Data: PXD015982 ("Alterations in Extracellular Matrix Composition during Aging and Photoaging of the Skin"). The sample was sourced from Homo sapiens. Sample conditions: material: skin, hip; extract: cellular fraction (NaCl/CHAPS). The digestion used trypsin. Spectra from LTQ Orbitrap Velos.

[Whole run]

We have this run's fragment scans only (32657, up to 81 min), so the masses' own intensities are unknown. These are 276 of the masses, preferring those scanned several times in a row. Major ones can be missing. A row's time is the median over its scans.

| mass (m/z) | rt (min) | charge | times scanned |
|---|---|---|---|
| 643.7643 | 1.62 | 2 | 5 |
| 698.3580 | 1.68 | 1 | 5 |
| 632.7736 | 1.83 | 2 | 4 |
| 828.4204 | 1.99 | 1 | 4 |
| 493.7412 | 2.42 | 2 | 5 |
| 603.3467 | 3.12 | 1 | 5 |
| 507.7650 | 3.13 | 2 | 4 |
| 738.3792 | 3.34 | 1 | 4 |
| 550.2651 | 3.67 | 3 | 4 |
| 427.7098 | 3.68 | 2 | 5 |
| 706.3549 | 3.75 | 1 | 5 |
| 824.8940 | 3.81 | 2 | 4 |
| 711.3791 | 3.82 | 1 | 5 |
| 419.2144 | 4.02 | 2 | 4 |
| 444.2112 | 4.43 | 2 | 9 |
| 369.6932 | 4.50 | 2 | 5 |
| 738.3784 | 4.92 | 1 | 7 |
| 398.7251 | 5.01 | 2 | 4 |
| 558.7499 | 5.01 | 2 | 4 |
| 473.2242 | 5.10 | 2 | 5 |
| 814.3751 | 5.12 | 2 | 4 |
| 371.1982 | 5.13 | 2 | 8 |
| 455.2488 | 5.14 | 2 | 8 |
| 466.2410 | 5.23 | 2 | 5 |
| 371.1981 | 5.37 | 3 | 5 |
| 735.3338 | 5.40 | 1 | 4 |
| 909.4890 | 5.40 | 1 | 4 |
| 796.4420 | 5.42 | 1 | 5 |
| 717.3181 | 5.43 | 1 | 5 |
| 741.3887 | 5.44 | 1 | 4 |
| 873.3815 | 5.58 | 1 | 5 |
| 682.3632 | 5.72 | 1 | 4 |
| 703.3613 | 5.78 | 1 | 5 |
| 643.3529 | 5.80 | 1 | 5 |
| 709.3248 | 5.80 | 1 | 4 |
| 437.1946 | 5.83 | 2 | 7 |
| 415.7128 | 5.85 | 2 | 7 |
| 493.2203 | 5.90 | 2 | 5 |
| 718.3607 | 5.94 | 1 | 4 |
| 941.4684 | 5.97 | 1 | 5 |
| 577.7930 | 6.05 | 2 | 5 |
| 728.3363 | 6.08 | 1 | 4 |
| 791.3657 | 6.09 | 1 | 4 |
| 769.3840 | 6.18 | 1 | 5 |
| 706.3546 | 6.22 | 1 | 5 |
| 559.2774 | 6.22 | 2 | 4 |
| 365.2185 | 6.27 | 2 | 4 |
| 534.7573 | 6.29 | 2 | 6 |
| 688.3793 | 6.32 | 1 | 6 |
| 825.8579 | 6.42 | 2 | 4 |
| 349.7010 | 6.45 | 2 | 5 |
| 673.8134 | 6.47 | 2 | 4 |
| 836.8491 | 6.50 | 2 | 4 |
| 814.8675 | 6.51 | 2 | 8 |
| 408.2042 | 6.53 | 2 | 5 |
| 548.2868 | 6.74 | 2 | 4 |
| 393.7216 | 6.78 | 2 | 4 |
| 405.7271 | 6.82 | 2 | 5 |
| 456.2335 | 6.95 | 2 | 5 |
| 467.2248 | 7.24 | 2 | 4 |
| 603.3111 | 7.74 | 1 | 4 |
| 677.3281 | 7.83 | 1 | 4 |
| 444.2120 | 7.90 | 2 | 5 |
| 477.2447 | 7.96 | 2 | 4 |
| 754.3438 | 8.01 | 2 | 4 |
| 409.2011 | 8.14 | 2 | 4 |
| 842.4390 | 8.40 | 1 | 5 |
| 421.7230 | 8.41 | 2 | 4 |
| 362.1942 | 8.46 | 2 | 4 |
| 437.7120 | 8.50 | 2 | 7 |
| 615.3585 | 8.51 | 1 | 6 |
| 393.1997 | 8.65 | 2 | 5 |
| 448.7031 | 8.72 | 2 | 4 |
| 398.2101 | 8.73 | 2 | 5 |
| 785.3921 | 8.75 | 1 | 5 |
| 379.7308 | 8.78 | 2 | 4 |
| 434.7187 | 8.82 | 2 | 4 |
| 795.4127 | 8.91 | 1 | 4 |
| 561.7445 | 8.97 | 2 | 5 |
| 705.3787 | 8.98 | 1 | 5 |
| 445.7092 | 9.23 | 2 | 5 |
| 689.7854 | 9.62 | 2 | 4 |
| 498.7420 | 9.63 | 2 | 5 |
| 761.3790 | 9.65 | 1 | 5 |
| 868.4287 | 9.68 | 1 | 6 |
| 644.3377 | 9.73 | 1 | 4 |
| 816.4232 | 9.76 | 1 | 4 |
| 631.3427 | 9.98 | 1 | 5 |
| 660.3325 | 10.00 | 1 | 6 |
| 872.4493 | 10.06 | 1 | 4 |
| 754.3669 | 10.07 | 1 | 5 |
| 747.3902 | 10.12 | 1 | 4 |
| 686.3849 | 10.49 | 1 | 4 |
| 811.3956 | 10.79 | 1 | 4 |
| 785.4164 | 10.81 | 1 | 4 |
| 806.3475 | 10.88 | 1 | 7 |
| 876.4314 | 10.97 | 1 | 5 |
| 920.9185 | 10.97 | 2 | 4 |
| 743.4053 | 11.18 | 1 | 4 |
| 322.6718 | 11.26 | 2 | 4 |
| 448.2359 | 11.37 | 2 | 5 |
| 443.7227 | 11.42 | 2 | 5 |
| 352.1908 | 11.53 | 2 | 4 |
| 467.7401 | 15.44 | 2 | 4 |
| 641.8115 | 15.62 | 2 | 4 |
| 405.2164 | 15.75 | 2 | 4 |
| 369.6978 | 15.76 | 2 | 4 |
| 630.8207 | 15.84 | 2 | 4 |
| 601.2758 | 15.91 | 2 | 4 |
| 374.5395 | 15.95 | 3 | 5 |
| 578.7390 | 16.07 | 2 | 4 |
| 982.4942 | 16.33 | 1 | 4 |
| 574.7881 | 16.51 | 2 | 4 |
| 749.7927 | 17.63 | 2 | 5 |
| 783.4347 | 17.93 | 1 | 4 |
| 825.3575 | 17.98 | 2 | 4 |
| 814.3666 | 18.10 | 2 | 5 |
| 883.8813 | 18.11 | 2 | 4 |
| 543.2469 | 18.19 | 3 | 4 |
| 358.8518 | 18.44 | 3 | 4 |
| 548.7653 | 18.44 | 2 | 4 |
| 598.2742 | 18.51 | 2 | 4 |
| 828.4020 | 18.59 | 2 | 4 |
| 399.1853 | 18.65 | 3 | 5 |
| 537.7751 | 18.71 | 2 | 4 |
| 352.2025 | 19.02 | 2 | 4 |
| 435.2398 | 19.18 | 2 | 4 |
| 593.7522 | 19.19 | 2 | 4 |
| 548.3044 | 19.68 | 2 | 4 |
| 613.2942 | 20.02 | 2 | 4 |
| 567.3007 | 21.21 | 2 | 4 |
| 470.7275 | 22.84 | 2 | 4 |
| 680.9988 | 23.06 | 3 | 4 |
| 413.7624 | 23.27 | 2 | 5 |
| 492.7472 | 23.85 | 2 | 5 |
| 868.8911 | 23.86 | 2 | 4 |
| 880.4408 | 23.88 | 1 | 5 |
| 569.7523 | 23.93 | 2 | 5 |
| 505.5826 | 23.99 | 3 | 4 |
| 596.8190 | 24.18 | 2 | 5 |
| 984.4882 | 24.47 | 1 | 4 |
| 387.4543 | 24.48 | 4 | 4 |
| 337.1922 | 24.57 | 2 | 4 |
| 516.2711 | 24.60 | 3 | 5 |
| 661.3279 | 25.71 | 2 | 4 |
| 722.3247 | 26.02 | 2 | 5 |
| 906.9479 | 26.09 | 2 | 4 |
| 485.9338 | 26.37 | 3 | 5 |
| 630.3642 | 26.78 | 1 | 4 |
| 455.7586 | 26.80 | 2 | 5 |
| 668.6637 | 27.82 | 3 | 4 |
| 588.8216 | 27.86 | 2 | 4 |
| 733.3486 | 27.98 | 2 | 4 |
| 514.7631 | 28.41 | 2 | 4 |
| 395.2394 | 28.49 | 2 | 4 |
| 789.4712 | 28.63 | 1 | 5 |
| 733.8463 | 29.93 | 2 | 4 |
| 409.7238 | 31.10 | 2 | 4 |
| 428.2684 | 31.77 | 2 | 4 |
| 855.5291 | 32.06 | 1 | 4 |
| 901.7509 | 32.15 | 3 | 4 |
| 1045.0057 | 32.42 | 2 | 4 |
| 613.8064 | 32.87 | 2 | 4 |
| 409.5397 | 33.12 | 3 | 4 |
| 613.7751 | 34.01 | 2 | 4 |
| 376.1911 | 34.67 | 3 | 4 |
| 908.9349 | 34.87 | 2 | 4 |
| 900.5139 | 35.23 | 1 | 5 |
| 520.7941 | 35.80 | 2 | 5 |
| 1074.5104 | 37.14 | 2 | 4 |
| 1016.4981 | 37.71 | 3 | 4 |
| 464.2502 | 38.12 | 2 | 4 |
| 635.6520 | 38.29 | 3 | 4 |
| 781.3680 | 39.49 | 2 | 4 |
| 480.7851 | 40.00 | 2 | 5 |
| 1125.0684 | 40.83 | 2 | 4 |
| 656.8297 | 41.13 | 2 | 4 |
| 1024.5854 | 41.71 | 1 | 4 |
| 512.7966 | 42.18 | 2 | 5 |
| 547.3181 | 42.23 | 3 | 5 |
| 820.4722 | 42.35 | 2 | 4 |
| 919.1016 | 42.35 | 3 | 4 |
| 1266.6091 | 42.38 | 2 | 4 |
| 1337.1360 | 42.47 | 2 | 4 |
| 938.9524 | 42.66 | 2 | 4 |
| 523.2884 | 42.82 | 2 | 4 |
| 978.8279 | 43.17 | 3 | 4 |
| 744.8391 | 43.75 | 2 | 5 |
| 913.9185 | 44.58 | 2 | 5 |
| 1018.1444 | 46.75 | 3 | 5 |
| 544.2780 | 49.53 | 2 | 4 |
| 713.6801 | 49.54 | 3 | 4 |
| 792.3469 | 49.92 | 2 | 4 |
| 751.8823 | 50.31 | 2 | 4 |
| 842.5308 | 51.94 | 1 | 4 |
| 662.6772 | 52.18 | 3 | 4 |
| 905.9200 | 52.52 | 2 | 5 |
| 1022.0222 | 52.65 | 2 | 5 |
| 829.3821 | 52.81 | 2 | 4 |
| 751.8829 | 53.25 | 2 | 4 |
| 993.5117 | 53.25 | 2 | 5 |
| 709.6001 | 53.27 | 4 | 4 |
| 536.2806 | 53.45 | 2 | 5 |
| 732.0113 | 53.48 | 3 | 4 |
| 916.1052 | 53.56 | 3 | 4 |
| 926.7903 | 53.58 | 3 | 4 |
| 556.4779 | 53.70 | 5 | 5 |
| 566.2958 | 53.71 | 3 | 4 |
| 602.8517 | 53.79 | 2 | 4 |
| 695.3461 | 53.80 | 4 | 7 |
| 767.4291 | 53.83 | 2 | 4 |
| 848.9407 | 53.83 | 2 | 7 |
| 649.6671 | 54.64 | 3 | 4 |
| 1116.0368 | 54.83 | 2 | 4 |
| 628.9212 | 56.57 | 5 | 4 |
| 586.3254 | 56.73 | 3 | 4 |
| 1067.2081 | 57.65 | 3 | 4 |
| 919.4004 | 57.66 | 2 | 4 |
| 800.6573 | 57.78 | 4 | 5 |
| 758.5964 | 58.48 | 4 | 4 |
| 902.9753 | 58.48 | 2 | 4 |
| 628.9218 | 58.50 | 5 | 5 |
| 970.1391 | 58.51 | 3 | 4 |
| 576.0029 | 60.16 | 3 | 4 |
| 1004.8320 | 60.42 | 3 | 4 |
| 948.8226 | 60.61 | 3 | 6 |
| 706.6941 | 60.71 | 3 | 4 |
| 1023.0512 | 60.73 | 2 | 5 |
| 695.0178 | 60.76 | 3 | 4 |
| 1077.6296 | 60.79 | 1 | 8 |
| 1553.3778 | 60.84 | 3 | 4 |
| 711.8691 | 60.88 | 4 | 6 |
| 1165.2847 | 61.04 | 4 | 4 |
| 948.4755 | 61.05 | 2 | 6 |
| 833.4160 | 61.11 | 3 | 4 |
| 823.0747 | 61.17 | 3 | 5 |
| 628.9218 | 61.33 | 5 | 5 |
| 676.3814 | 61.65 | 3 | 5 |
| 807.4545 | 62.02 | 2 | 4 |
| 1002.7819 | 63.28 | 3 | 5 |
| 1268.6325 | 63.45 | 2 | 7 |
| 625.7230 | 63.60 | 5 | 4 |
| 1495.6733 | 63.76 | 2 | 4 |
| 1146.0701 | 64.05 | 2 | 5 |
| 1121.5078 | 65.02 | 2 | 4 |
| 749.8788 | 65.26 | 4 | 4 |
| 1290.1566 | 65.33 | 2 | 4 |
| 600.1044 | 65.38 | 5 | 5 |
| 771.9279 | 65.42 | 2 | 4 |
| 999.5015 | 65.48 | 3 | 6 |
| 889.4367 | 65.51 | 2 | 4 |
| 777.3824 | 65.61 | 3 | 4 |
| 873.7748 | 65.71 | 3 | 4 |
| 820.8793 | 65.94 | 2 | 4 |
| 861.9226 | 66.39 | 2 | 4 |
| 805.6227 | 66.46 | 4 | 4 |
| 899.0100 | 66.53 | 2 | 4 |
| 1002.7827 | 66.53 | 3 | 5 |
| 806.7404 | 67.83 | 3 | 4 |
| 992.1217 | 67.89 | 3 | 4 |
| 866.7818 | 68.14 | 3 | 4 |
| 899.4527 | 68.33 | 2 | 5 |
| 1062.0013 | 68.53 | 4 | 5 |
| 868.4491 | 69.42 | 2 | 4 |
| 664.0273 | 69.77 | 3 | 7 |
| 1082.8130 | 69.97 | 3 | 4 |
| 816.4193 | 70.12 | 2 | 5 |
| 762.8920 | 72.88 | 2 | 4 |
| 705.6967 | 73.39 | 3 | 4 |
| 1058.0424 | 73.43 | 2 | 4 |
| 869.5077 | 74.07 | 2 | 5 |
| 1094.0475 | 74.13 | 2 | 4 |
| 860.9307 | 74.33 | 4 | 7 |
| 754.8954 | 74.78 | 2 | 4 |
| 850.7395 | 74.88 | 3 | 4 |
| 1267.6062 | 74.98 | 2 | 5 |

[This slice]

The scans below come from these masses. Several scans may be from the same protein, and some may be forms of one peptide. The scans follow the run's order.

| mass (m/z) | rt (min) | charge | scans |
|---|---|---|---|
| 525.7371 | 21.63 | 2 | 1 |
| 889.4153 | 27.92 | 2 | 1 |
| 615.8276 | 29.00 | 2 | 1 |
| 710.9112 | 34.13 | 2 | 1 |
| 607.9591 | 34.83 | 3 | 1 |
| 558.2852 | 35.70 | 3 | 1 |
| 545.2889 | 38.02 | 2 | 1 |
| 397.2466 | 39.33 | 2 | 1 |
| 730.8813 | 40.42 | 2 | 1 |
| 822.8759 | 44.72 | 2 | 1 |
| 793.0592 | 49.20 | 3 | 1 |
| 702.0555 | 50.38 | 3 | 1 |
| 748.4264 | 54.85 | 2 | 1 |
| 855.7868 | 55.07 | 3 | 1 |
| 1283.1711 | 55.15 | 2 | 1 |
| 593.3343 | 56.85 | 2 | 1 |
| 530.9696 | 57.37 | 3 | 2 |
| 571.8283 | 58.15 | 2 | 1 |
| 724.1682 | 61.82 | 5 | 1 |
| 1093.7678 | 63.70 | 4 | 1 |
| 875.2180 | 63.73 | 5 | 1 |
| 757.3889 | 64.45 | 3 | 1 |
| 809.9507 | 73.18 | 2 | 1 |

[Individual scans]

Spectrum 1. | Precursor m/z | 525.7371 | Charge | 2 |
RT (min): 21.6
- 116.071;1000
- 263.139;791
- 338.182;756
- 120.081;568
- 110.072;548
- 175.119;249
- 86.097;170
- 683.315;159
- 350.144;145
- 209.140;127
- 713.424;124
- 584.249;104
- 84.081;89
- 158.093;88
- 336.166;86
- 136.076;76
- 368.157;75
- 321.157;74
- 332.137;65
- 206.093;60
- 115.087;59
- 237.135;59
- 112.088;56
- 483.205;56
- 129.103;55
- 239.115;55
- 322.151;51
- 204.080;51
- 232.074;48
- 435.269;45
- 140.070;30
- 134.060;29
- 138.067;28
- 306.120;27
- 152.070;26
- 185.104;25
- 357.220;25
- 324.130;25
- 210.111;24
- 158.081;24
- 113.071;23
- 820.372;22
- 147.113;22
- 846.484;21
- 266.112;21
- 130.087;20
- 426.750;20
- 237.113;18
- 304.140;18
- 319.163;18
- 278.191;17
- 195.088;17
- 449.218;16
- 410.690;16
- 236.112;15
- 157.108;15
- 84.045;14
What each peak is: y1 = 175.119, y2 = 338.182, y4 = 584.249, y5 = 683.315, y6 = 820.372, y6(2+) = 410.690, b3 = 368.157, y1-H2O = 157.108, y1-NH3 = 158.093, y2-NH3 = 321.157, b3-H2O = 350.144, b4-H2O = 449.218, immonium E-H2O = 84.045, immonium H = 110.072, immonium R-NH3 = 112.088, immonium Y = 136.076
Proposed sequence: ETHVMDYR
How sure: high, 98%

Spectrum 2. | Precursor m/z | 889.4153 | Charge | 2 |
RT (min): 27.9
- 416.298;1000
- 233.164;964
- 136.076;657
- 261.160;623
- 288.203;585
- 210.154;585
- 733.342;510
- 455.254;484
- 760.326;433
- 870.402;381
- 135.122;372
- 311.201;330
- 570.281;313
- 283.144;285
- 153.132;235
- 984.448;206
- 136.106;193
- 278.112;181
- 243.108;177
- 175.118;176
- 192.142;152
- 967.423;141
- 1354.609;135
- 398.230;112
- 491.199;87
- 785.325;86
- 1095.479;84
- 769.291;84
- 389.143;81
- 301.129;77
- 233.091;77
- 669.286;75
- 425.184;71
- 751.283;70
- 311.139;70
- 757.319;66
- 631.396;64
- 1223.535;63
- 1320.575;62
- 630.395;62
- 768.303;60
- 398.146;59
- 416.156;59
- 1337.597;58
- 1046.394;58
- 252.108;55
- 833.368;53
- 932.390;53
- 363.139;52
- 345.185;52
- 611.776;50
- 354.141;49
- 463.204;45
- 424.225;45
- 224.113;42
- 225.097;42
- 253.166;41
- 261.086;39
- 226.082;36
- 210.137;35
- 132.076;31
What each peak is: y1 = 153.132, y2 = 210.154, y3 = 311.201, y4 = 398.230, y5 = 455.254, y6 = 570.281, y7 = 733.342, y8 = 870.402, y9 = 984.448, y12 = 1354.609, b2 = 261.160, b3 = 424.225, y1-H2O = 135.122, y1-NH3 = 136.106, y2-H2O = 192.142, y9-NH3 = 967.423, y10-NH3 = 1095.479, y11-NH3 = 1223.535, y11-H2O(2+) = 611.776, y12-NH3 = 1337.597, y12-NH3(2+) = 669.286, a2 = 233.164, internal-NH-CO = 224.113, internal-NQ = 243.108, internal-NH = 252.108, internal-YN = 278.112, internal-FY-CO = 283.144, internal-HY = 301.129, internal-FY = 311.139, internal-HYD = 416.156, internal-FYN = 425.184, immonium Y = 136.076
Proposed sequence: IFYNQQNHYDGSTGK[Label:13C(6)]
How sure: high, 99%

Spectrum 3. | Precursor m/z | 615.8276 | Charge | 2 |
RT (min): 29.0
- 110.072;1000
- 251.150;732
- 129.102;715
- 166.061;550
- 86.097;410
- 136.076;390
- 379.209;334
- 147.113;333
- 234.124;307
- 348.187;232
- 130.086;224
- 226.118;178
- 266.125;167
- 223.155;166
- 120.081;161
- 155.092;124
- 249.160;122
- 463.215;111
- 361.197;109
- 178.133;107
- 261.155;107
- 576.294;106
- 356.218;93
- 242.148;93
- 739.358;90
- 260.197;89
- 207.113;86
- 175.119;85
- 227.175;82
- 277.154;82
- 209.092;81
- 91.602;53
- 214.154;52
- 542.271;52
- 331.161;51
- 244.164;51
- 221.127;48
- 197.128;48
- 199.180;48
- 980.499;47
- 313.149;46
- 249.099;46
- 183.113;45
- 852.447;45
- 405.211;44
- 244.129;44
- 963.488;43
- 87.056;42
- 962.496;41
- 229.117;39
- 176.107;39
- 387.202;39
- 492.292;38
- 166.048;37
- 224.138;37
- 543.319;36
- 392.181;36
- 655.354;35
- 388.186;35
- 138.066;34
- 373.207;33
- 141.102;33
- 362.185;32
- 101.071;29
What each peak is: y1 = 147.113, y2 = 261.155, y3 = 348.187, y4 = 463.215, y5 = 576.294, y6 = 739.358, y7 = 852.447, y8 = 980.499, b2 = 251.150, b3 = 379.209, b4 = 492.292, b5 = 655.354, y1-H2O = 129.102, y1-NH3 = 130.086, y2-NH3 = 244.129, y3-NH3 = 331.161, y8-H2O = 962.496, y8-NH3 = 963.488, b3-H2O = 361.197, b3-NH3 = 362.185, a2 = 223.155, internal-QL-CO = 214.154, internal-LD = 229.117, internal-QL = 242.148, internal-LY-CO = 249.160, internal-HQ = 266.125, internal-LY = 277.154, internal-YLD = 392.181, internal-QLY = 405.211, internal-HQLY = 542.271, immonium L/I = 86.097, immonium N = 87.056, immonium Q = 101.071, immonium H = 110.072, immonium Y = 136.076
Proposed sequence: IHQLYLDSNK
How sure: high, 99%

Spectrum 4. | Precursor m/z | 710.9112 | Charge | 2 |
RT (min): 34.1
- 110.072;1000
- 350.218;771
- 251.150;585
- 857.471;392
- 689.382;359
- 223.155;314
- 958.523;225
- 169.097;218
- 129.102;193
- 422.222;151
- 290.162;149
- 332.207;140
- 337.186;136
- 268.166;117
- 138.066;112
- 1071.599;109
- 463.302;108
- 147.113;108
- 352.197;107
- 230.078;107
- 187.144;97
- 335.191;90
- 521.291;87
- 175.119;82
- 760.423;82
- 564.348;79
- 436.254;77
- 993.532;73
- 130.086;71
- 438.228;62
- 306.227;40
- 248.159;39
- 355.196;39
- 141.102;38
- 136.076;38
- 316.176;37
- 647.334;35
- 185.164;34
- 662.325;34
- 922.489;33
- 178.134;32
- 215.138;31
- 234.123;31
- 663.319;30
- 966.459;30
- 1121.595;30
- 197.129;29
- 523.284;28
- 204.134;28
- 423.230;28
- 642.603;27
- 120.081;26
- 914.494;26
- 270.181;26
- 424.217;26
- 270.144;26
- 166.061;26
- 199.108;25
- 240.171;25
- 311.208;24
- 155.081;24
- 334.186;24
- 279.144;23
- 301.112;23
What each peak is: y1 = 147.113, y2 = 248.159, y3 = 335.191, y4 = 422.222, y5 = 521.291, y7 = 689.382, y8 = 760.423, y9 = 857.471, y10 = 958.523, y11 = 1071.599, b3 = 350.218, b4 = 463.302, b5 = 564.348, y1-H2O = 129.102, y1-NH3 = 130.086, b3-H2O = 332.207, a2 = 185.164, internal-PA-CO = 141.102, internal-PA = 169.097, internal-LT-CO = 187.144, internal-LT-H2O = 197.129, internal-TP = 199.108, internal-LT = 215.138, internal-LH-CO = 223.155, internal-LH = 251.150, internal-PAV = 268.166, internal-TPA = 270.144, internal-HLT-H2O = 334.186, internal-PAPA = 337.186, internal-HLT = 352.197, internal-PAVS = 355.196, internal-PAPAV = 436.254, internal-PAPAVS = 523.284, immonium H = 110.072
Proposed sequence: VLHLTPAPAVSSTK
How sure: high, 99%

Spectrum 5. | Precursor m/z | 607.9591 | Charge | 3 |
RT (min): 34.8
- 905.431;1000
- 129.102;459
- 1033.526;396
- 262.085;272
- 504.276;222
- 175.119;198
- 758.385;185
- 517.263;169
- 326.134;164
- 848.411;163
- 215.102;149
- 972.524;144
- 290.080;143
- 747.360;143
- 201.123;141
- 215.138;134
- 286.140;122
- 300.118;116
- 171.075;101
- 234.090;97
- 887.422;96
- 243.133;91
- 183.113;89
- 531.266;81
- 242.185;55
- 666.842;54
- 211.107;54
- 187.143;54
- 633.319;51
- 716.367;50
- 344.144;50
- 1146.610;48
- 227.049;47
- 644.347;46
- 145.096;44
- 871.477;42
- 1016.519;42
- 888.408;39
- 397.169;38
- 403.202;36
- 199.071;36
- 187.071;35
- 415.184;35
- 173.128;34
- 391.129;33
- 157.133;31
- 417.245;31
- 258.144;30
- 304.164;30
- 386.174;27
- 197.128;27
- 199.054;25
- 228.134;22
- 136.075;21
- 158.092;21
What each peak is: y1 = 175.119, y2 = 304.164, y3 = 417.245, y4 = 504.276, y5 = 633.319, y6 = 747.360, y7 = 848.411, y8 = 905.431, y9 = 1033.526, y9(2+) = 517.263, y10 = 1146.610, y12(2+) = 666.842, y13(2+) = 716.367, b2 = 262.085, b3 = 391.129, y1-NH3 = 158.092, y8-H2O = 887.422, y8-NH3 = 888.408, a2 = 234.090, internal-SL-CO = 173.128, internal-SL-H2O = 183.113, internal-DA = 187.071, internal-SL = 201.123, internal-VD = 215.102, internal-LE-CO = 215.138, internal-LK = 242.185, internal-LE = 243.133, internal-VDA = 286.140, internal-C[Carbamidomethyl]E = 290.080, internal-EVD-H2O = 326.134, internal-EVD = 344.144, internal-EVDA = 415.184
Proposed sequence: TC[Carbamidomethyl]EVDALKGTNESLER
How sure: high, 99%

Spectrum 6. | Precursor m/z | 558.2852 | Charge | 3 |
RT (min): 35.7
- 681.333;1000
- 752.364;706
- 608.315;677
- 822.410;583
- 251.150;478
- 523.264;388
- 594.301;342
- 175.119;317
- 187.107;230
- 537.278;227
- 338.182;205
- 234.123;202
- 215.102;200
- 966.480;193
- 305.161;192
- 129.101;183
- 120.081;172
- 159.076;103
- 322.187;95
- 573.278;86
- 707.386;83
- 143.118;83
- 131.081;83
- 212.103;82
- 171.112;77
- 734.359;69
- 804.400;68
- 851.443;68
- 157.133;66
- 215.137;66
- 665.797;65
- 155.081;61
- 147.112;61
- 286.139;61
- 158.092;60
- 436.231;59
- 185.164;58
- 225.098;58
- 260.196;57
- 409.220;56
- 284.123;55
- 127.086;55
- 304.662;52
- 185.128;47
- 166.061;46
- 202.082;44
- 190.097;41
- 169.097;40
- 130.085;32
What each peak is: y1 = 175.119, y2 = 322.187, y3 = 436.231, y4 = 523.264, y5 = 594.301, y6 = 681.333, y7 = 752.364, y8 = 851.443, b2 = 251.150, b3 = 338.182, b4 = 409.220, b5 = 537.278, b6 = 608.315, b6(2+) = 304.662, b7 = 707.386, b8 = 822.410, y1-NH3 = 158.092, y2-NH3 = 305.161, y7-H2O = 734.359, b8-H2O = 804.400, internal-SA-CO = 131.081, internal-AV-CO = 143.118, internal-SA = 159.076, internal-AV = 171.112, internal-VD-CO = 187.107, internal-SN = 202.082, internal-VD = 215.102, internal-HS = 225.098, internal-AVD = 286.139, immonium F = 120.081
Proposed sequence: LHSAQAVDVASASNFR
How sure: high, 99%

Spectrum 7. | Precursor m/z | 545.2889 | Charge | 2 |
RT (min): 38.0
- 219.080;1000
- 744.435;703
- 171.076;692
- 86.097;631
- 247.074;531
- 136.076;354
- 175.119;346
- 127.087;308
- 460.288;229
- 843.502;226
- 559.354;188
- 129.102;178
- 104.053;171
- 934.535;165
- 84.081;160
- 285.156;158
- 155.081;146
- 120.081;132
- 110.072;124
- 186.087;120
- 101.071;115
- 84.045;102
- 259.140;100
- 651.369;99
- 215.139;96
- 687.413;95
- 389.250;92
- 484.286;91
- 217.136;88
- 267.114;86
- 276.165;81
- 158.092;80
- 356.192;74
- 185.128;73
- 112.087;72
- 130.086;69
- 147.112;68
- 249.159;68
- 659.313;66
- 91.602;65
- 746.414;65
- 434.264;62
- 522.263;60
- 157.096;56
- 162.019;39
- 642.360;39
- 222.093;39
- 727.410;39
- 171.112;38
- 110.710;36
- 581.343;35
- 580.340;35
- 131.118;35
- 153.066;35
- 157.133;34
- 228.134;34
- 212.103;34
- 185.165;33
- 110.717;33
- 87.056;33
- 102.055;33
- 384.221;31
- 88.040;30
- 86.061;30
What each peak is: y1 = 175.119, y2 = 276.165, y3 = 389.250, y4 = 460.288, y5 = 559.354, y6 = 687.413, y7 = 744.435, y8 = 843.502, b2 = 247.074, y1-NH3 = 158.092, y2-NH3 = 259.140, y7-NH3 = 727.410, a1 = 88.040, a2 = 219.080, internal-VG-CO = 129.102, internal-VG = 157.096, internal-AI-CO = 157.133, internal-VA = 171.112, internal-AI = 185.128, internal-GQ = 186.087, internal-IT = 215.139, internal-QV = 228.134, internal-VGQ = 285.156, internal-GQVA = 356.192, internal-VGQV = 384.221, immonium Q-NH3 = 84.045, immonium L/I = 86.097, immonium Q = 101.071, immonium M = 104.053, immonium R-NH3 = 112.087
Proposed sequence: DMVGQVAITR
How sure: high, 99%

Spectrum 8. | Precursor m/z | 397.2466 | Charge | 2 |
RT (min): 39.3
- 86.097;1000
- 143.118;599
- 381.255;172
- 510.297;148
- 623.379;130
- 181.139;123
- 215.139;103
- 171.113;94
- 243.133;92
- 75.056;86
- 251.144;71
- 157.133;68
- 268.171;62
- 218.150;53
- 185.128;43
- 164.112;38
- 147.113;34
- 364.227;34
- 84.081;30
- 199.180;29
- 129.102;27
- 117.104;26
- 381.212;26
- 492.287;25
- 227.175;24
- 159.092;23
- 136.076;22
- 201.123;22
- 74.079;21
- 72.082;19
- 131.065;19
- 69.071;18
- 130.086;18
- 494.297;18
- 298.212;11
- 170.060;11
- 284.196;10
What each peak is: y1 = 181.139, y3 = 381.255, y4 = 510.297, b2 = 185.128, b3 = 284.196, y1-NH3 = 164.112, y3-NH3 = 364.227, y4-H2O = 492.287, a2 = 157.133, internal-SI = 201.123, immonium V = 72.082, immonium L/I = 86.097
Proposed sequence: AIVESIR[Label:13C(6)]
How sure: fairly high, 95%

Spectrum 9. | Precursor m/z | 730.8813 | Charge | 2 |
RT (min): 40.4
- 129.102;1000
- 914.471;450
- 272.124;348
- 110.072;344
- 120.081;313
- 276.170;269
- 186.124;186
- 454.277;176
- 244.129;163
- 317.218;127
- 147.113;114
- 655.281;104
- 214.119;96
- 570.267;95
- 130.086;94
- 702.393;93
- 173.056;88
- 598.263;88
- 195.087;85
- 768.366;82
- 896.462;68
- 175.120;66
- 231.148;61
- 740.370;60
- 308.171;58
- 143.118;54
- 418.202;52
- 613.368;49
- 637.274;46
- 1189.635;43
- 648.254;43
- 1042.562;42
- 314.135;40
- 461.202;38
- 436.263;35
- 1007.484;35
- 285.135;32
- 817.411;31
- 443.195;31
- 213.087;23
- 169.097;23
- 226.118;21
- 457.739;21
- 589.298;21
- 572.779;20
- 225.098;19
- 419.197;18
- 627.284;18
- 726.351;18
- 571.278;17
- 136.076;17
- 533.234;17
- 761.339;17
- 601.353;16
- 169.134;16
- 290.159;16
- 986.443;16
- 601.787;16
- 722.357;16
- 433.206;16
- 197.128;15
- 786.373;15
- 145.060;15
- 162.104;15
What each peak is: y1 = 147.113, y3 = 317.218, y4 = 454.277, y6 = 702.393, y8 = 914.471, y8(2+) = 457.739, y9 = 1042.562, y10 = 1189.635, b2 = 173.056, b3 = 272.124, b4 = 419.197, b9 = 1007.484, b10(2+) = 572.779, y1-H2O = 129.102, y1-NH3 = 130.086, y4-H2O = 436.263, y8-H2O = 896.462, a2 = 145.060, a3 = 244.129, internal-HG = 195.087, internal-PD = 213.087, internal-FK = 276.170, internal-FH = 285.135, internal-HGL = 308.171, internal-PDT = 314.135, internal-PDTF = 461.202, internal-PDTFH = 598.263, internal-PDTFHG = 655.281, immonium H = 110.072, immonium F = 120.081
Proposed sequence: DGVFKPDTFHGLK
How sure: high, 99%

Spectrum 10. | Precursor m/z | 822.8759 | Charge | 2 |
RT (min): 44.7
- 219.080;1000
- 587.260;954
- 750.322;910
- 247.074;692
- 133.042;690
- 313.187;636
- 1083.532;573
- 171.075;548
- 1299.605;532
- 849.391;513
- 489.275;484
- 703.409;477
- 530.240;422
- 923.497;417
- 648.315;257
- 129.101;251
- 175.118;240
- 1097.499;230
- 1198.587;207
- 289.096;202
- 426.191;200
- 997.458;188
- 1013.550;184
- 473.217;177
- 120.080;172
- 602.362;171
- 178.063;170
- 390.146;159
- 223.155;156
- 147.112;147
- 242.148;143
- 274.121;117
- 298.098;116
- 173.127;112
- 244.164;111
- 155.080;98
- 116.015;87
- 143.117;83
What each peak is: y1 = 175.118, y4 = 489.275, y5 = 602.362, y6 = 703.409, y8 = 923.497, y9 = 1083.532, y11 = 1299.605, b2 = 247.074, a2 = 219.080, immonium C(cam) = 133.042
Proposed sequence: DMVTDC[Carbamidomethyl]GYTISQVR
How sure: fairly high, 90%

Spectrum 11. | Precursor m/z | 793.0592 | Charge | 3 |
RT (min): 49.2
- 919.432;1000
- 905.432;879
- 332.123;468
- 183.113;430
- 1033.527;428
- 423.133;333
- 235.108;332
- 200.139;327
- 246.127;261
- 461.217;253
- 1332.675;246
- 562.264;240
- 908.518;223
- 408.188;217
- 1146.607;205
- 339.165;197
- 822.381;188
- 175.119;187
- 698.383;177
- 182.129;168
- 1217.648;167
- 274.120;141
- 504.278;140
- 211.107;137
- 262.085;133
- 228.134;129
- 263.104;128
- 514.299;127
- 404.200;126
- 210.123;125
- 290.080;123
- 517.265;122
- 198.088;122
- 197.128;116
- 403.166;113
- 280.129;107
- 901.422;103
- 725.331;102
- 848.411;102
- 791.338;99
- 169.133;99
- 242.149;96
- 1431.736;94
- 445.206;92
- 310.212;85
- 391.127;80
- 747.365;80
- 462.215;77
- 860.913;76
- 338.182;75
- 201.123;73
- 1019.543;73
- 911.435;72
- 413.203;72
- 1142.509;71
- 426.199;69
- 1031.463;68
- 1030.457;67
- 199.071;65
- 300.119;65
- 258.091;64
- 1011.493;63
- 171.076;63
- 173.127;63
Compared with scan 5, this peptide measures about 555.30 Da heavier. The peaks in common include that scan's y1, y4, y6, y7, y8, y9, y9(2+) and y10.
What each peak is: y1 = 175.119, y4 = 504.278, y6 = 747.365, y7 = 848.411, y8 = 905.432, y9 = 1033.527, y9(2+) = 517.265, y10 = 1146.607, y11 = 1217.648, y12 = 1332.675, y13 = 1431.736, y15(2+) = 860.913, y16(2+) = 911.435, y18(2+) = 1011.493, b2 = 228.134, b2-H2O = 210.123, b2-NH3 = 211.107, b3-H2O = 338.182, b3-NH3 = 339.165, b4-NH3 = 426.199, b10-H2O = 1142.509, a2 = 200.139, internal-TC[Carbamidomethyl]E = 391.127
Proposed sequence: QVQSLTC[Carbamidomethyl]EVDALKGTNESLER
How sure: high, 99%

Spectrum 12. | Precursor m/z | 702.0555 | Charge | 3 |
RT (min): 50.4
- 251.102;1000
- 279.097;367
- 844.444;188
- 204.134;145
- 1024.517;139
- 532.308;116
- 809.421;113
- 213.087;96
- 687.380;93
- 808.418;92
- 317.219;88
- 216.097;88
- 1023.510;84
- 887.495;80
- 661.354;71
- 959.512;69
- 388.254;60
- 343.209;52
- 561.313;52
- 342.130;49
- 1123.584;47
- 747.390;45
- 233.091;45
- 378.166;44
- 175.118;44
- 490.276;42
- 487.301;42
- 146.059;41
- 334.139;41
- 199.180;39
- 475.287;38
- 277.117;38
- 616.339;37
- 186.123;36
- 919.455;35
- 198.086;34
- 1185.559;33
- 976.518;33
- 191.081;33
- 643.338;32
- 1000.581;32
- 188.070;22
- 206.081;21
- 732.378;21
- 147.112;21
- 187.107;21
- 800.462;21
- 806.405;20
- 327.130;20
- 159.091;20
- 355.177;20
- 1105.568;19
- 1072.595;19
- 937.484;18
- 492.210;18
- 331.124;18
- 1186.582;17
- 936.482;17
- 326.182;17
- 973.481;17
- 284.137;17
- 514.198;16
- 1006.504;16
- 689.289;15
What each peak is: y1 = 175.118, y4 = 487.301, y5 = 616.339, y6 = 687.380, y7 = 800.462, y8 = 887.495, y9 = 1000.581, b7 = 806.405, b9 = 976.518, b15(2+) = 809.421, b9-NH3 = 959.512, a2 = 199.180
Proposed sequence: ILEAHQNVAQLSLAEAQLR
How sure: fairly high, 90%
Probable co-eluting peptide: DYVSQFEGSALGK, charge 2, m/z 700.84; its peaks: y1 = 147.112, y2 = 204.134, b2 = 279.097, y3 = 317.219, b3 = 378.166, y4 = 388.254, y5 = 475.287, y6 = 532.308, y7 = 661.354, y8 = 808.418, y9 = 936.482, y10 = 1023.510

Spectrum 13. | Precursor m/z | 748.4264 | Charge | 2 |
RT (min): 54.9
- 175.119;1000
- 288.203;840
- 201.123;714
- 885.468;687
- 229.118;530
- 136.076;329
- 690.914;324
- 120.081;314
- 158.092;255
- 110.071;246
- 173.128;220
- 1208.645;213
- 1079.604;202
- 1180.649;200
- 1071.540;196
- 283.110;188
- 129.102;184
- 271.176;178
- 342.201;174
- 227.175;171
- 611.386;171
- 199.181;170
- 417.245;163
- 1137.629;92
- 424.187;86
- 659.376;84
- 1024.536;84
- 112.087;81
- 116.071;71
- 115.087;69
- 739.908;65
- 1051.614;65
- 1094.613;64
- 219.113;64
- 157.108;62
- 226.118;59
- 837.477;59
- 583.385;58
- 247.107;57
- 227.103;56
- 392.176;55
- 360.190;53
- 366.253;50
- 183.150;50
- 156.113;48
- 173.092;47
What each peak is: y1 = 175.119, y2 = 288.203, y3 = 417.245, y5 = 659.376, y7 = 885.468, y11(2+) = 690.914, b2 = 229.118, b3 = 342.201, b5 = 611.386, b7 = 837.477, b9 = 1079.604, b10 = 1208.645, y1-H2O = 157.108, y1-NH3 = 158.092, y2-NH3 = 271.176, y8-NH3 = 1024.536, y9-NH3 = 1137.629, a2 = 201.123, a9 = 1051.614, a10 = 1180.649, precursor-NH3(2+) = 739.908, internal-IL-CO = 199.181, internal-PE = 227.103, internal-IL = 227.175, immonium R-NH3 = 112.087
Proposed sequence: DILLRPELEELR
How sure: high, 99%

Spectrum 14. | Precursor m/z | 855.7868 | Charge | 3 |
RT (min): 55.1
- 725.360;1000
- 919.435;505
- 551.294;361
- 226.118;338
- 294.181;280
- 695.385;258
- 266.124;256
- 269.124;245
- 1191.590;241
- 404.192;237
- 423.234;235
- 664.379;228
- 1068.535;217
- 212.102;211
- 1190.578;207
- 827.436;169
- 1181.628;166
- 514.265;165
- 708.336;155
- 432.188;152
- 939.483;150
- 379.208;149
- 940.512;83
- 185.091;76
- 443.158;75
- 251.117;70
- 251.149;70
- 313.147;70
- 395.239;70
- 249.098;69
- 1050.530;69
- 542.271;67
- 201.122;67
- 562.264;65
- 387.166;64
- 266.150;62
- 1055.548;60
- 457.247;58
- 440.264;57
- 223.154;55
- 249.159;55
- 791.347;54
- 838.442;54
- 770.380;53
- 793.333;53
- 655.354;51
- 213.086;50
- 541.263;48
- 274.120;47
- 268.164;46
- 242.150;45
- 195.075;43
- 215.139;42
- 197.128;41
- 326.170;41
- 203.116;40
What each peak is: y2 = 294.181, y3 = 457.247, y4 = 514.265, y6 = 725.360, y7 = 838.442, y8 = 939.483, y9 = 1068.535, y10 = 1181.628, y11(2+) = 655.354, b4 = 423.234, b5 = 551.294, b6 = 664.379, b7 = 827.436, b8 = 940.512, b9 = 1055.548, y6-NH3 = 708.336, y9-H2O = 1050.530, b3-H2O = 268.164, b4-H2O(2+) = 203.116, a4 = 395.239, internal-TI-H2O = 197.128, internal-PN = 212.102, internal-TI = 215.139, internal-IH-CO = 223.154, internal-QL = 242.150, internal-IH = 251.149, internal-HQ = 266.124, internal-PNG = 269.124, internal-IHQ = 379.208, internal-PNGY = 432.188, internal-HQLY = 542.271
Proposed sequence: TAIHQLYLDSNKIETIPNGYFK
How sure: high, 98%

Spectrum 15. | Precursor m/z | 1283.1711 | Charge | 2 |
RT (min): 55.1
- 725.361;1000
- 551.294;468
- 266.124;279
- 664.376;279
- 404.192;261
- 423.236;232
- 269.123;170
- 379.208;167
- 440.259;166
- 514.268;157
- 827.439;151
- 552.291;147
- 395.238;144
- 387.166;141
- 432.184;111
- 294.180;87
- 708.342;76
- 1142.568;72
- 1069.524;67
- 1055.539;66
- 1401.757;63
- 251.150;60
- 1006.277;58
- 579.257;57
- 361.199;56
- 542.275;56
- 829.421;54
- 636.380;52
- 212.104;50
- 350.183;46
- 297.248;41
The same neutral mass as scan 14, in a different charge state and at about the same time. Recurring here: scan 14's b4, b5, b6, b7, b9, y2, y4 and y6.
What each peak is: y2 = 294.180, y4 = 514.268, y6 = 725.361, b4 = 423.236, b5 = 551.294, b6 = 664.376, b7 = 827.439, b9 = 1055.539, b10 = 1142.568, y6-NH3 = 708.342, a4 = 395.238, a6 = 636.380, internal-PN = 212.104, internal-IH = 251.150, internal-HQ = 266.124, internal-PNG = 269.123, internal-IHQ = 379.208, internal-PNGY = 432.184, internal-HQLY = 542.275, internal-PNGYF = 579.257
Proposed sequence: TAIHQLYLDSNKIETIPNGYFK
How sure: fairly high, 90%

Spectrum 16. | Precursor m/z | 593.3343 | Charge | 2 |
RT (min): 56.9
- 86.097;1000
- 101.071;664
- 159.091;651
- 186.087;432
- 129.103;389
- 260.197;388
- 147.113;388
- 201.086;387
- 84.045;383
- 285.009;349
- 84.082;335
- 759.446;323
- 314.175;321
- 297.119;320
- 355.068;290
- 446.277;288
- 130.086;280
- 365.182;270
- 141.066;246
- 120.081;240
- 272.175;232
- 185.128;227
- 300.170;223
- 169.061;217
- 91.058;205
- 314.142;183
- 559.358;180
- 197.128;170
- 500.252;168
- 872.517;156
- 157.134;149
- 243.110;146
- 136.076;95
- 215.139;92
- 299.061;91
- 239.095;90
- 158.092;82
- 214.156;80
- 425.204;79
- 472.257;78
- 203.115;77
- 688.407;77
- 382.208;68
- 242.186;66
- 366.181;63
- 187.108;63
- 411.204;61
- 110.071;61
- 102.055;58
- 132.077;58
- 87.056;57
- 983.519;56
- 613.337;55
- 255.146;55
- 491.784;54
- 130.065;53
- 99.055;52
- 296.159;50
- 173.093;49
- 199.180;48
What each peak is: y1 = 147.113, y2 = 260.197, y3 = 446.277, y4 = 559.358, y5 = 688.407, y6 = 759.446, y7 = 872.517, b2 = 186.087, b3 = 314.142, y1-H2O = 129.103, y1-NH3 = 130.086, y2-H2O = 242.186, y8-H2O(2+) = 491.784, b2-NH3 = 169.061, b3-NH3 = 297.119, a2 = 158.092, internal-LA-CO = 157.134, internal-AE-CO = 173.093, internal-LA = 185.128, internal-AE = 201.086, internal-NQ = 243.110, internal-LW-CO = 272.175, internal-LW = 300.170, internal-AELW = 500.252, immonium E-H2O = 84.045, immonium K-NH3 = 84.082, immonium L/I = 86.097, immonium N = 87.056, immonium Q = 101.071, immonium E = 102.055, immonium W = 159.091
Proposed sequence: ANQLAELWLK
How sure: high, 99%

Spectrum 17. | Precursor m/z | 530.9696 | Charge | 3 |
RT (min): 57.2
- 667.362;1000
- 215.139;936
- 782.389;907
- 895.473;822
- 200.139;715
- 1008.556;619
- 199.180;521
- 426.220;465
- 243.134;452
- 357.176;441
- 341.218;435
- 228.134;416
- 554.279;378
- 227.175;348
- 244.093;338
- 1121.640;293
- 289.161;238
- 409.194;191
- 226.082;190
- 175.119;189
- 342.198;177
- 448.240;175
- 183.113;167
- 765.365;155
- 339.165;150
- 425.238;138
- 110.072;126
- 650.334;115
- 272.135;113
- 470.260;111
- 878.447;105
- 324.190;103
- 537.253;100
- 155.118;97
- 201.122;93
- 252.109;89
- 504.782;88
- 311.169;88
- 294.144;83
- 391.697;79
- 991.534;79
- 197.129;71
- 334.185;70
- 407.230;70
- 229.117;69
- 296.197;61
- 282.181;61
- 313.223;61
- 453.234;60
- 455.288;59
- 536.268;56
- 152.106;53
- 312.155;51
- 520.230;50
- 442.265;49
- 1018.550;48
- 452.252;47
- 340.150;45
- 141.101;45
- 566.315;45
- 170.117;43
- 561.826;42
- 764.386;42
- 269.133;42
What each peak is: y1 = 175.119, y2 = 289.161, y3 = 426.220, y4 = 554.279, y5 = 667.362, y5(2+) = 334.185, y6 = 782.389, y6(2+) = 391.697, y7 = 895.473, y7(2+) = 448.240, y8 = 1008.556, y8(2+) = 504.782, y9 = 1121.640, b2 = 243.134, b3 = 357.176, b4 = 470.260, y2-NH3 = 272.135, y3-NH3 = 409.194, y4-H2O = 536.268, y4-NH3 = 537.253, y4-NH3(2+) = 269.133, y5-NH3 = 650.334, y6-H2O = 764.386, y6-NH3 = 765.365, y7-NH3 = 878.447, y8-NH3 = 991.534, b3-H2O = 339.165, b3-NH3 = 340.150, b4-H2O = 452.252, b4-NH3 = 453.234, b5-NH3 = 566.315, a2 = 215.139, a4 = 442.265, internal-LL-CO = 199.180, internal-NL-CO = 200.139, internal-LD-CO = 201.122, internal-EN-H2O = 226.082, internal-LL = 227.175, internal-NL = 228.134, internal-LD = 229.117, internal-EN = 244.093, internal-HN = 252.109, internal-NLL = 341.218, internal-LLLD = 455.288, immonium H = 110.072
Proposed sequence: LENLLLLDLQHNR
How sure: high, 99%

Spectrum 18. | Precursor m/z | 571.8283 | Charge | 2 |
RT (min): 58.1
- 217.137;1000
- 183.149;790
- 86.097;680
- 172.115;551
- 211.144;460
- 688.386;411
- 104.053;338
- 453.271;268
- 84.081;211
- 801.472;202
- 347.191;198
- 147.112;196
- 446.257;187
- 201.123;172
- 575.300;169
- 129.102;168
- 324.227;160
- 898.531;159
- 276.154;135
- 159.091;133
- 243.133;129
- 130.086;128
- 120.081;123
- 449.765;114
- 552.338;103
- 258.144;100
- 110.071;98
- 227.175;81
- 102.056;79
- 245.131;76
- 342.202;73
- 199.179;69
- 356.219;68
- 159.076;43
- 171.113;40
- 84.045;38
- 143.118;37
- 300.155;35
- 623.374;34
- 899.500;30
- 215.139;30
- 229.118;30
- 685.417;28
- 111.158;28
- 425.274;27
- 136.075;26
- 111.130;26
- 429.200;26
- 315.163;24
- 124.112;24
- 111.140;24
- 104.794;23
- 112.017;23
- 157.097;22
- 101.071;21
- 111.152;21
What each peak is: y1 = 147.112, y2 = 276.154, y3 = 347.191, y4 = 446.257, y5 = 575.300, y6 = 688.386, y7 = 801.472, y8 = 898.531, y8(2+) = 449.765, b2 = 245.131, y1-H2O = 129.102, y1-NH3 = 130.086, y2-H2O = 258.144, a2 = 217.137, internal-VA-CO = 143.118, internal-VA = 171.113, internal-LP-CO = 183.149, internal-LL-CO = 199.179, internal-EV-CO = 201.123, internal-LP = 211.144, internal-LE-CO = 215.139, internal-LL = 227.175, internal-EV = 229.118, internal-LE = 243.133, internal-EVA = 300.155, internal-LPL = 324.227, internal-LEV = 342.202, internal-LLE = 356.219, internal-EVAE = 429.200, internal-PLLE = 453.271, internal-PLLEV = 552.338, internal-PLLEVA = 623.374, immonium E-H2O = 84.045, immonium K-NH3 = 84.081, immonium L/I = 86.097, immonium E = 102.056, immonium M = 104.053
Proposed sequence: MLPLLEVAEK
How sure: high, 99%

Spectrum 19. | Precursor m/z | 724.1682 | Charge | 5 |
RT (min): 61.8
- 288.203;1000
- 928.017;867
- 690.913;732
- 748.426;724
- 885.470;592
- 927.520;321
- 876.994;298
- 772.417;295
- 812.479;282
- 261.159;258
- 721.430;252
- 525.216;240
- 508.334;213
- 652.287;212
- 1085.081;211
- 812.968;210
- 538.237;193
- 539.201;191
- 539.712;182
Against scan 13, this peptide measures about 2120.97 Da heavier. Shared peaks include scan 13's y2, y7 and y11(2+).
What each peak is: y2 = 288.203, y7 = 885.470, y11(2+) = 690.913, y12(2+) = 748.426, y13(2+) = 812.479, y14(2+) = 876.994, y15(2+) = 927.520, b9(2+) = 539.201, b11(2+) = 652.287, internal-LF = 261.159
Proposed sequence: DPDDHTVC[Carbamidomethyl]HLLFANQTEKDILLRPELEELR
How sure: fairly high, 90%

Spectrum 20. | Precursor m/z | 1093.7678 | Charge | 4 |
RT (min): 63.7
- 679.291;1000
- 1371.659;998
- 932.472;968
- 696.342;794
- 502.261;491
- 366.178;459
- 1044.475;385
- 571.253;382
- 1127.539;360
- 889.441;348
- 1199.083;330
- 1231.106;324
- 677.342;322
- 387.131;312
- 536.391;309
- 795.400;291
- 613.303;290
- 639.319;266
What each peak is: y4 = 502.261, y5 = 639.319, y6 = 696.342, y7 = 795.400, y8 = 932.472, y12 = 1371.659, y21(2+) = 1231.106, b3 = 366.178, b9 = 1044.475, b10(2+) = 571.253, b12(2+) = 677.342, internal-PPPEEE = 679.291
Proposed sequence: DHLPPPEEEPLVLMC[Carbamidomethyl]GPPPM[Oxidation]IQYAC[Carbamidomethyl]LPNLDHVGHPTER
How sure: medium, 70%
Competing matches: DHLPPPEEEPLVLM[Oxidation]C[Carbamidomethyl]GPPPMIQYAC[Carbamidomethyl]LPNLDHVGHPTER, very low, 20%
Positional isomers that this scan does not fully resolve.

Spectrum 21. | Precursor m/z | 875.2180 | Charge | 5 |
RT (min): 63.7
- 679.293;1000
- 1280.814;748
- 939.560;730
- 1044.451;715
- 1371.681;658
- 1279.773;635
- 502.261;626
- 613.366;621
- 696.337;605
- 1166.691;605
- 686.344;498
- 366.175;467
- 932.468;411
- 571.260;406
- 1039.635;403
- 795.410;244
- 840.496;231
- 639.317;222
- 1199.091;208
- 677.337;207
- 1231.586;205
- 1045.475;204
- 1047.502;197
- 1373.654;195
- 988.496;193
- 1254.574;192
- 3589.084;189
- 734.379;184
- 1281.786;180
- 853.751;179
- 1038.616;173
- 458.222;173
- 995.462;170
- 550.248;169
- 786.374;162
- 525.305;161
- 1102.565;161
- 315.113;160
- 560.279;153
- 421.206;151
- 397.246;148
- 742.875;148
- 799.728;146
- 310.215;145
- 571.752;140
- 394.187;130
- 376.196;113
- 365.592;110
What each peak is: y4 = 502.261, y5 = 639.317, y6 = 696.337, y7 = 795.410, y8 = 932.468, y9 = 1047.502, y12 = 1371.681, y12(2+) = 686.344, y13(2+) = 742.875, b3 = 366.175, b5 = 560.279, b7 = 786.374, b8(2+) = 458.222, b9 = 1044.451, b10(2+) = 571.260, b12(2+) = 677.337, y13-NH3(2+) = 734.379, y17-NH3(2+) = 995.462, internal-C[Carbamidomethyl]GP = 315.113, internal-PPPE = 421.206, internal-PPPEE = 550.248, internal-PPPEEE = 679.293
Proposed sequence: DHLPPPEEEPLVLM[Oxidation]C[Carbamidomethyl]GPPPMIQYAC[Carbamidomethyl]LPNLDHVGHPTER
How sure: low, 50%
Competing matches: DHLPPPEEEPLVLMC[Carbamidomethyl]GPPPM[Oxidation]IQYAC[Carbamidomethyl]LPNLDHVGHPTER, low, 40%
Positional isomers that this scan does not fully resolve.

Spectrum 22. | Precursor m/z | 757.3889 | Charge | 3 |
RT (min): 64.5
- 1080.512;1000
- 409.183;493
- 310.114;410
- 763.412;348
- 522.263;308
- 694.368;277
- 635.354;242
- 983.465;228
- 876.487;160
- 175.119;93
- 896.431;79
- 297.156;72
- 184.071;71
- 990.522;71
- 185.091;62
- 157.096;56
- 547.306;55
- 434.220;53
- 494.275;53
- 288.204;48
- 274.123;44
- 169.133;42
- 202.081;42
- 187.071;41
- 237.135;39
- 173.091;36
What each peak is: y1 = 175.119, y3 = 434.220, y4 = 547.306, y5 = 694.368, y7 = 896.431, y8 = 983.465, y9 = 1080.512, b3 = 310.114, b4 = 409.183, b5 = 522.263, b6 = 635.354, b7 = 763.412, b8 = 876.487, b9 = 990.522, a5 = 494.275, internal-PS-CO = 157.096, internal-NS-H2O = 184.071, internal-PS = 185.091, internal-NS = 202.081, internal-HV = 237.135, internal-LC[Carbamidomethyl] = 274.123
Proposed sequence: DGHVILQLNSIPSSDFLC[Carbamidomethyl]VR
How sure: high, 99%

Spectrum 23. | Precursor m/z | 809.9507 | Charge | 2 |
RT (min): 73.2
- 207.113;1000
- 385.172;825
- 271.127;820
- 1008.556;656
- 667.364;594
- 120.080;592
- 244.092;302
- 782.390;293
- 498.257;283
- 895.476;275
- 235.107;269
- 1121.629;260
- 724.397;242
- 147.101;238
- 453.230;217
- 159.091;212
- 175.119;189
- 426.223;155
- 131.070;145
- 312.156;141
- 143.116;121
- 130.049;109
Relative to scan 17, this peptide measures about 28.00 Da heavier. Shared peaks include that scan's y1, y3, y5, y6, y7 and y8. Shifted by that mass: that scan's b2 to 271.127, b3 to 385.172, b4 to 498.257.
What each peak is: y1 = 175.119, y3 = 426.223, y5 = 667.364, y6 = 782.390, y7 = 895.476, y8 = 1008.556, b2 = 271.127, b3 = 385.172, b4 = 498.257, internal-EN = 244.092
Proposed sequence: [Formyl]-LENLLLLDLQHNR
How sure: fairly high, 85%

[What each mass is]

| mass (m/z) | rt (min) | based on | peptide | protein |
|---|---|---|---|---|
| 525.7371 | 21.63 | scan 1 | ETHVMDYR | PSME2 |
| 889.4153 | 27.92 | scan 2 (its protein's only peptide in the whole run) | IFYNQQNHYDGSTGK[Label:13C(6)] | ADIPOQ (rests on one peptide) |
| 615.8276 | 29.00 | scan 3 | IHQLYLDSNK | PRELP |
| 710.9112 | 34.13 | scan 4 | VLHLTPAPAVSSTK | PLIN1 |
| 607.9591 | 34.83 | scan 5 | TC[Carbamidomethyl]EVDALKGTNESLER | VIM |
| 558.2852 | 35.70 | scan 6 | LHSAQAVDVASASNFR | RNPEP |
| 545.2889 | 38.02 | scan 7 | DMVGQVAITR | OGDH |
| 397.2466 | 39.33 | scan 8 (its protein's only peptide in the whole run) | AIVESIR[Label:13C(6)] | HMCN1 (rests on one peptide) |
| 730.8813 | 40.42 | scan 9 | DGVFKPDTFHGLK | PRELP |
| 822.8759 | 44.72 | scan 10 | DMVTDC[Carbamidomethyl]GYTISQVR | OLFML3 |
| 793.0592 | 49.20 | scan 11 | QVQSLTC[Carbamidomethyl]EVDALKGTNESLER | VIM |
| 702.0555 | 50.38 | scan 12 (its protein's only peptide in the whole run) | ILEAHQNVAQLSLAEAQLR | FERMT3 (rests on one peptide) |
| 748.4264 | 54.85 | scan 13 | DILLRPELEELR | CYB5R3 |
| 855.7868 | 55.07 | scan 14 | TAIHQLYLDSNKIETIPNGYFK | PRELP |
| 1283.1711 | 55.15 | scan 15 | TAIHQLYLDSNKIETIPNGYFK | PRELP |
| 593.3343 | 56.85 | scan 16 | ANQLAELWLK | MYOF |
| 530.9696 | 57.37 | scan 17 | LENLLLLDLQHNR | PRELP |
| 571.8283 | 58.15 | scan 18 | MLPLLEVAEK | OLFML3 |
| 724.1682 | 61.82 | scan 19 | DPDDHTVC[Carbamidomethyl]HLLFANQTEKDILLRPELEELR | CYB5R3 |
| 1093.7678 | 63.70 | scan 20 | DHLPPPEEEPLVLMC[Carbamidomethyl]GPPPM[Oxidation]IQYAC[Carbamidomethyl]LPNLDHVGHPTER (site uncertain) | CYB5R3 |
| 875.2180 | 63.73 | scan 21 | DHLPPPEEEPLVLM[Oxidation]C[Carbamidomethyl]GPPPMIQYAC[Carbamidomethyl]LPNLDHVGHPTER (site uncertain) | CYB5R3 |
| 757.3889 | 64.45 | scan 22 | DGHVILQLNSIPSSDFLC[Carbamidomethyl]VR | C5 |
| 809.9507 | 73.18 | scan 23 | [Formyl]-LENLLLLDLQHNR | PRELP |

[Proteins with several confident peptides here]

- Scans 3, 9, 14, 15, 17 and 23: 4 peptides of Prolargin (PRELP, P51888). These scans cover residues 194-206, 209-221 and 242-263 of its 382 residues.
- Scans 5 and 11: 2 peptides of Vimentin (VIM, P08670). These scans cover residues 322-342 of its 466 residues.
- Scans 10 and 18: 2 peptides of Olfactomedin-like protein 3 (OLFML3, Q9NRN5). These scans cover residues 62-71 and 130-143 of its 406 residues.
- Scans 13, 19, 20 and 21: 3 peptides of NADH-cytochrome b5 reductase 3 (CYB5R3, P00387). These scans cover residues 197-226 and 260-297 of its 301 residues.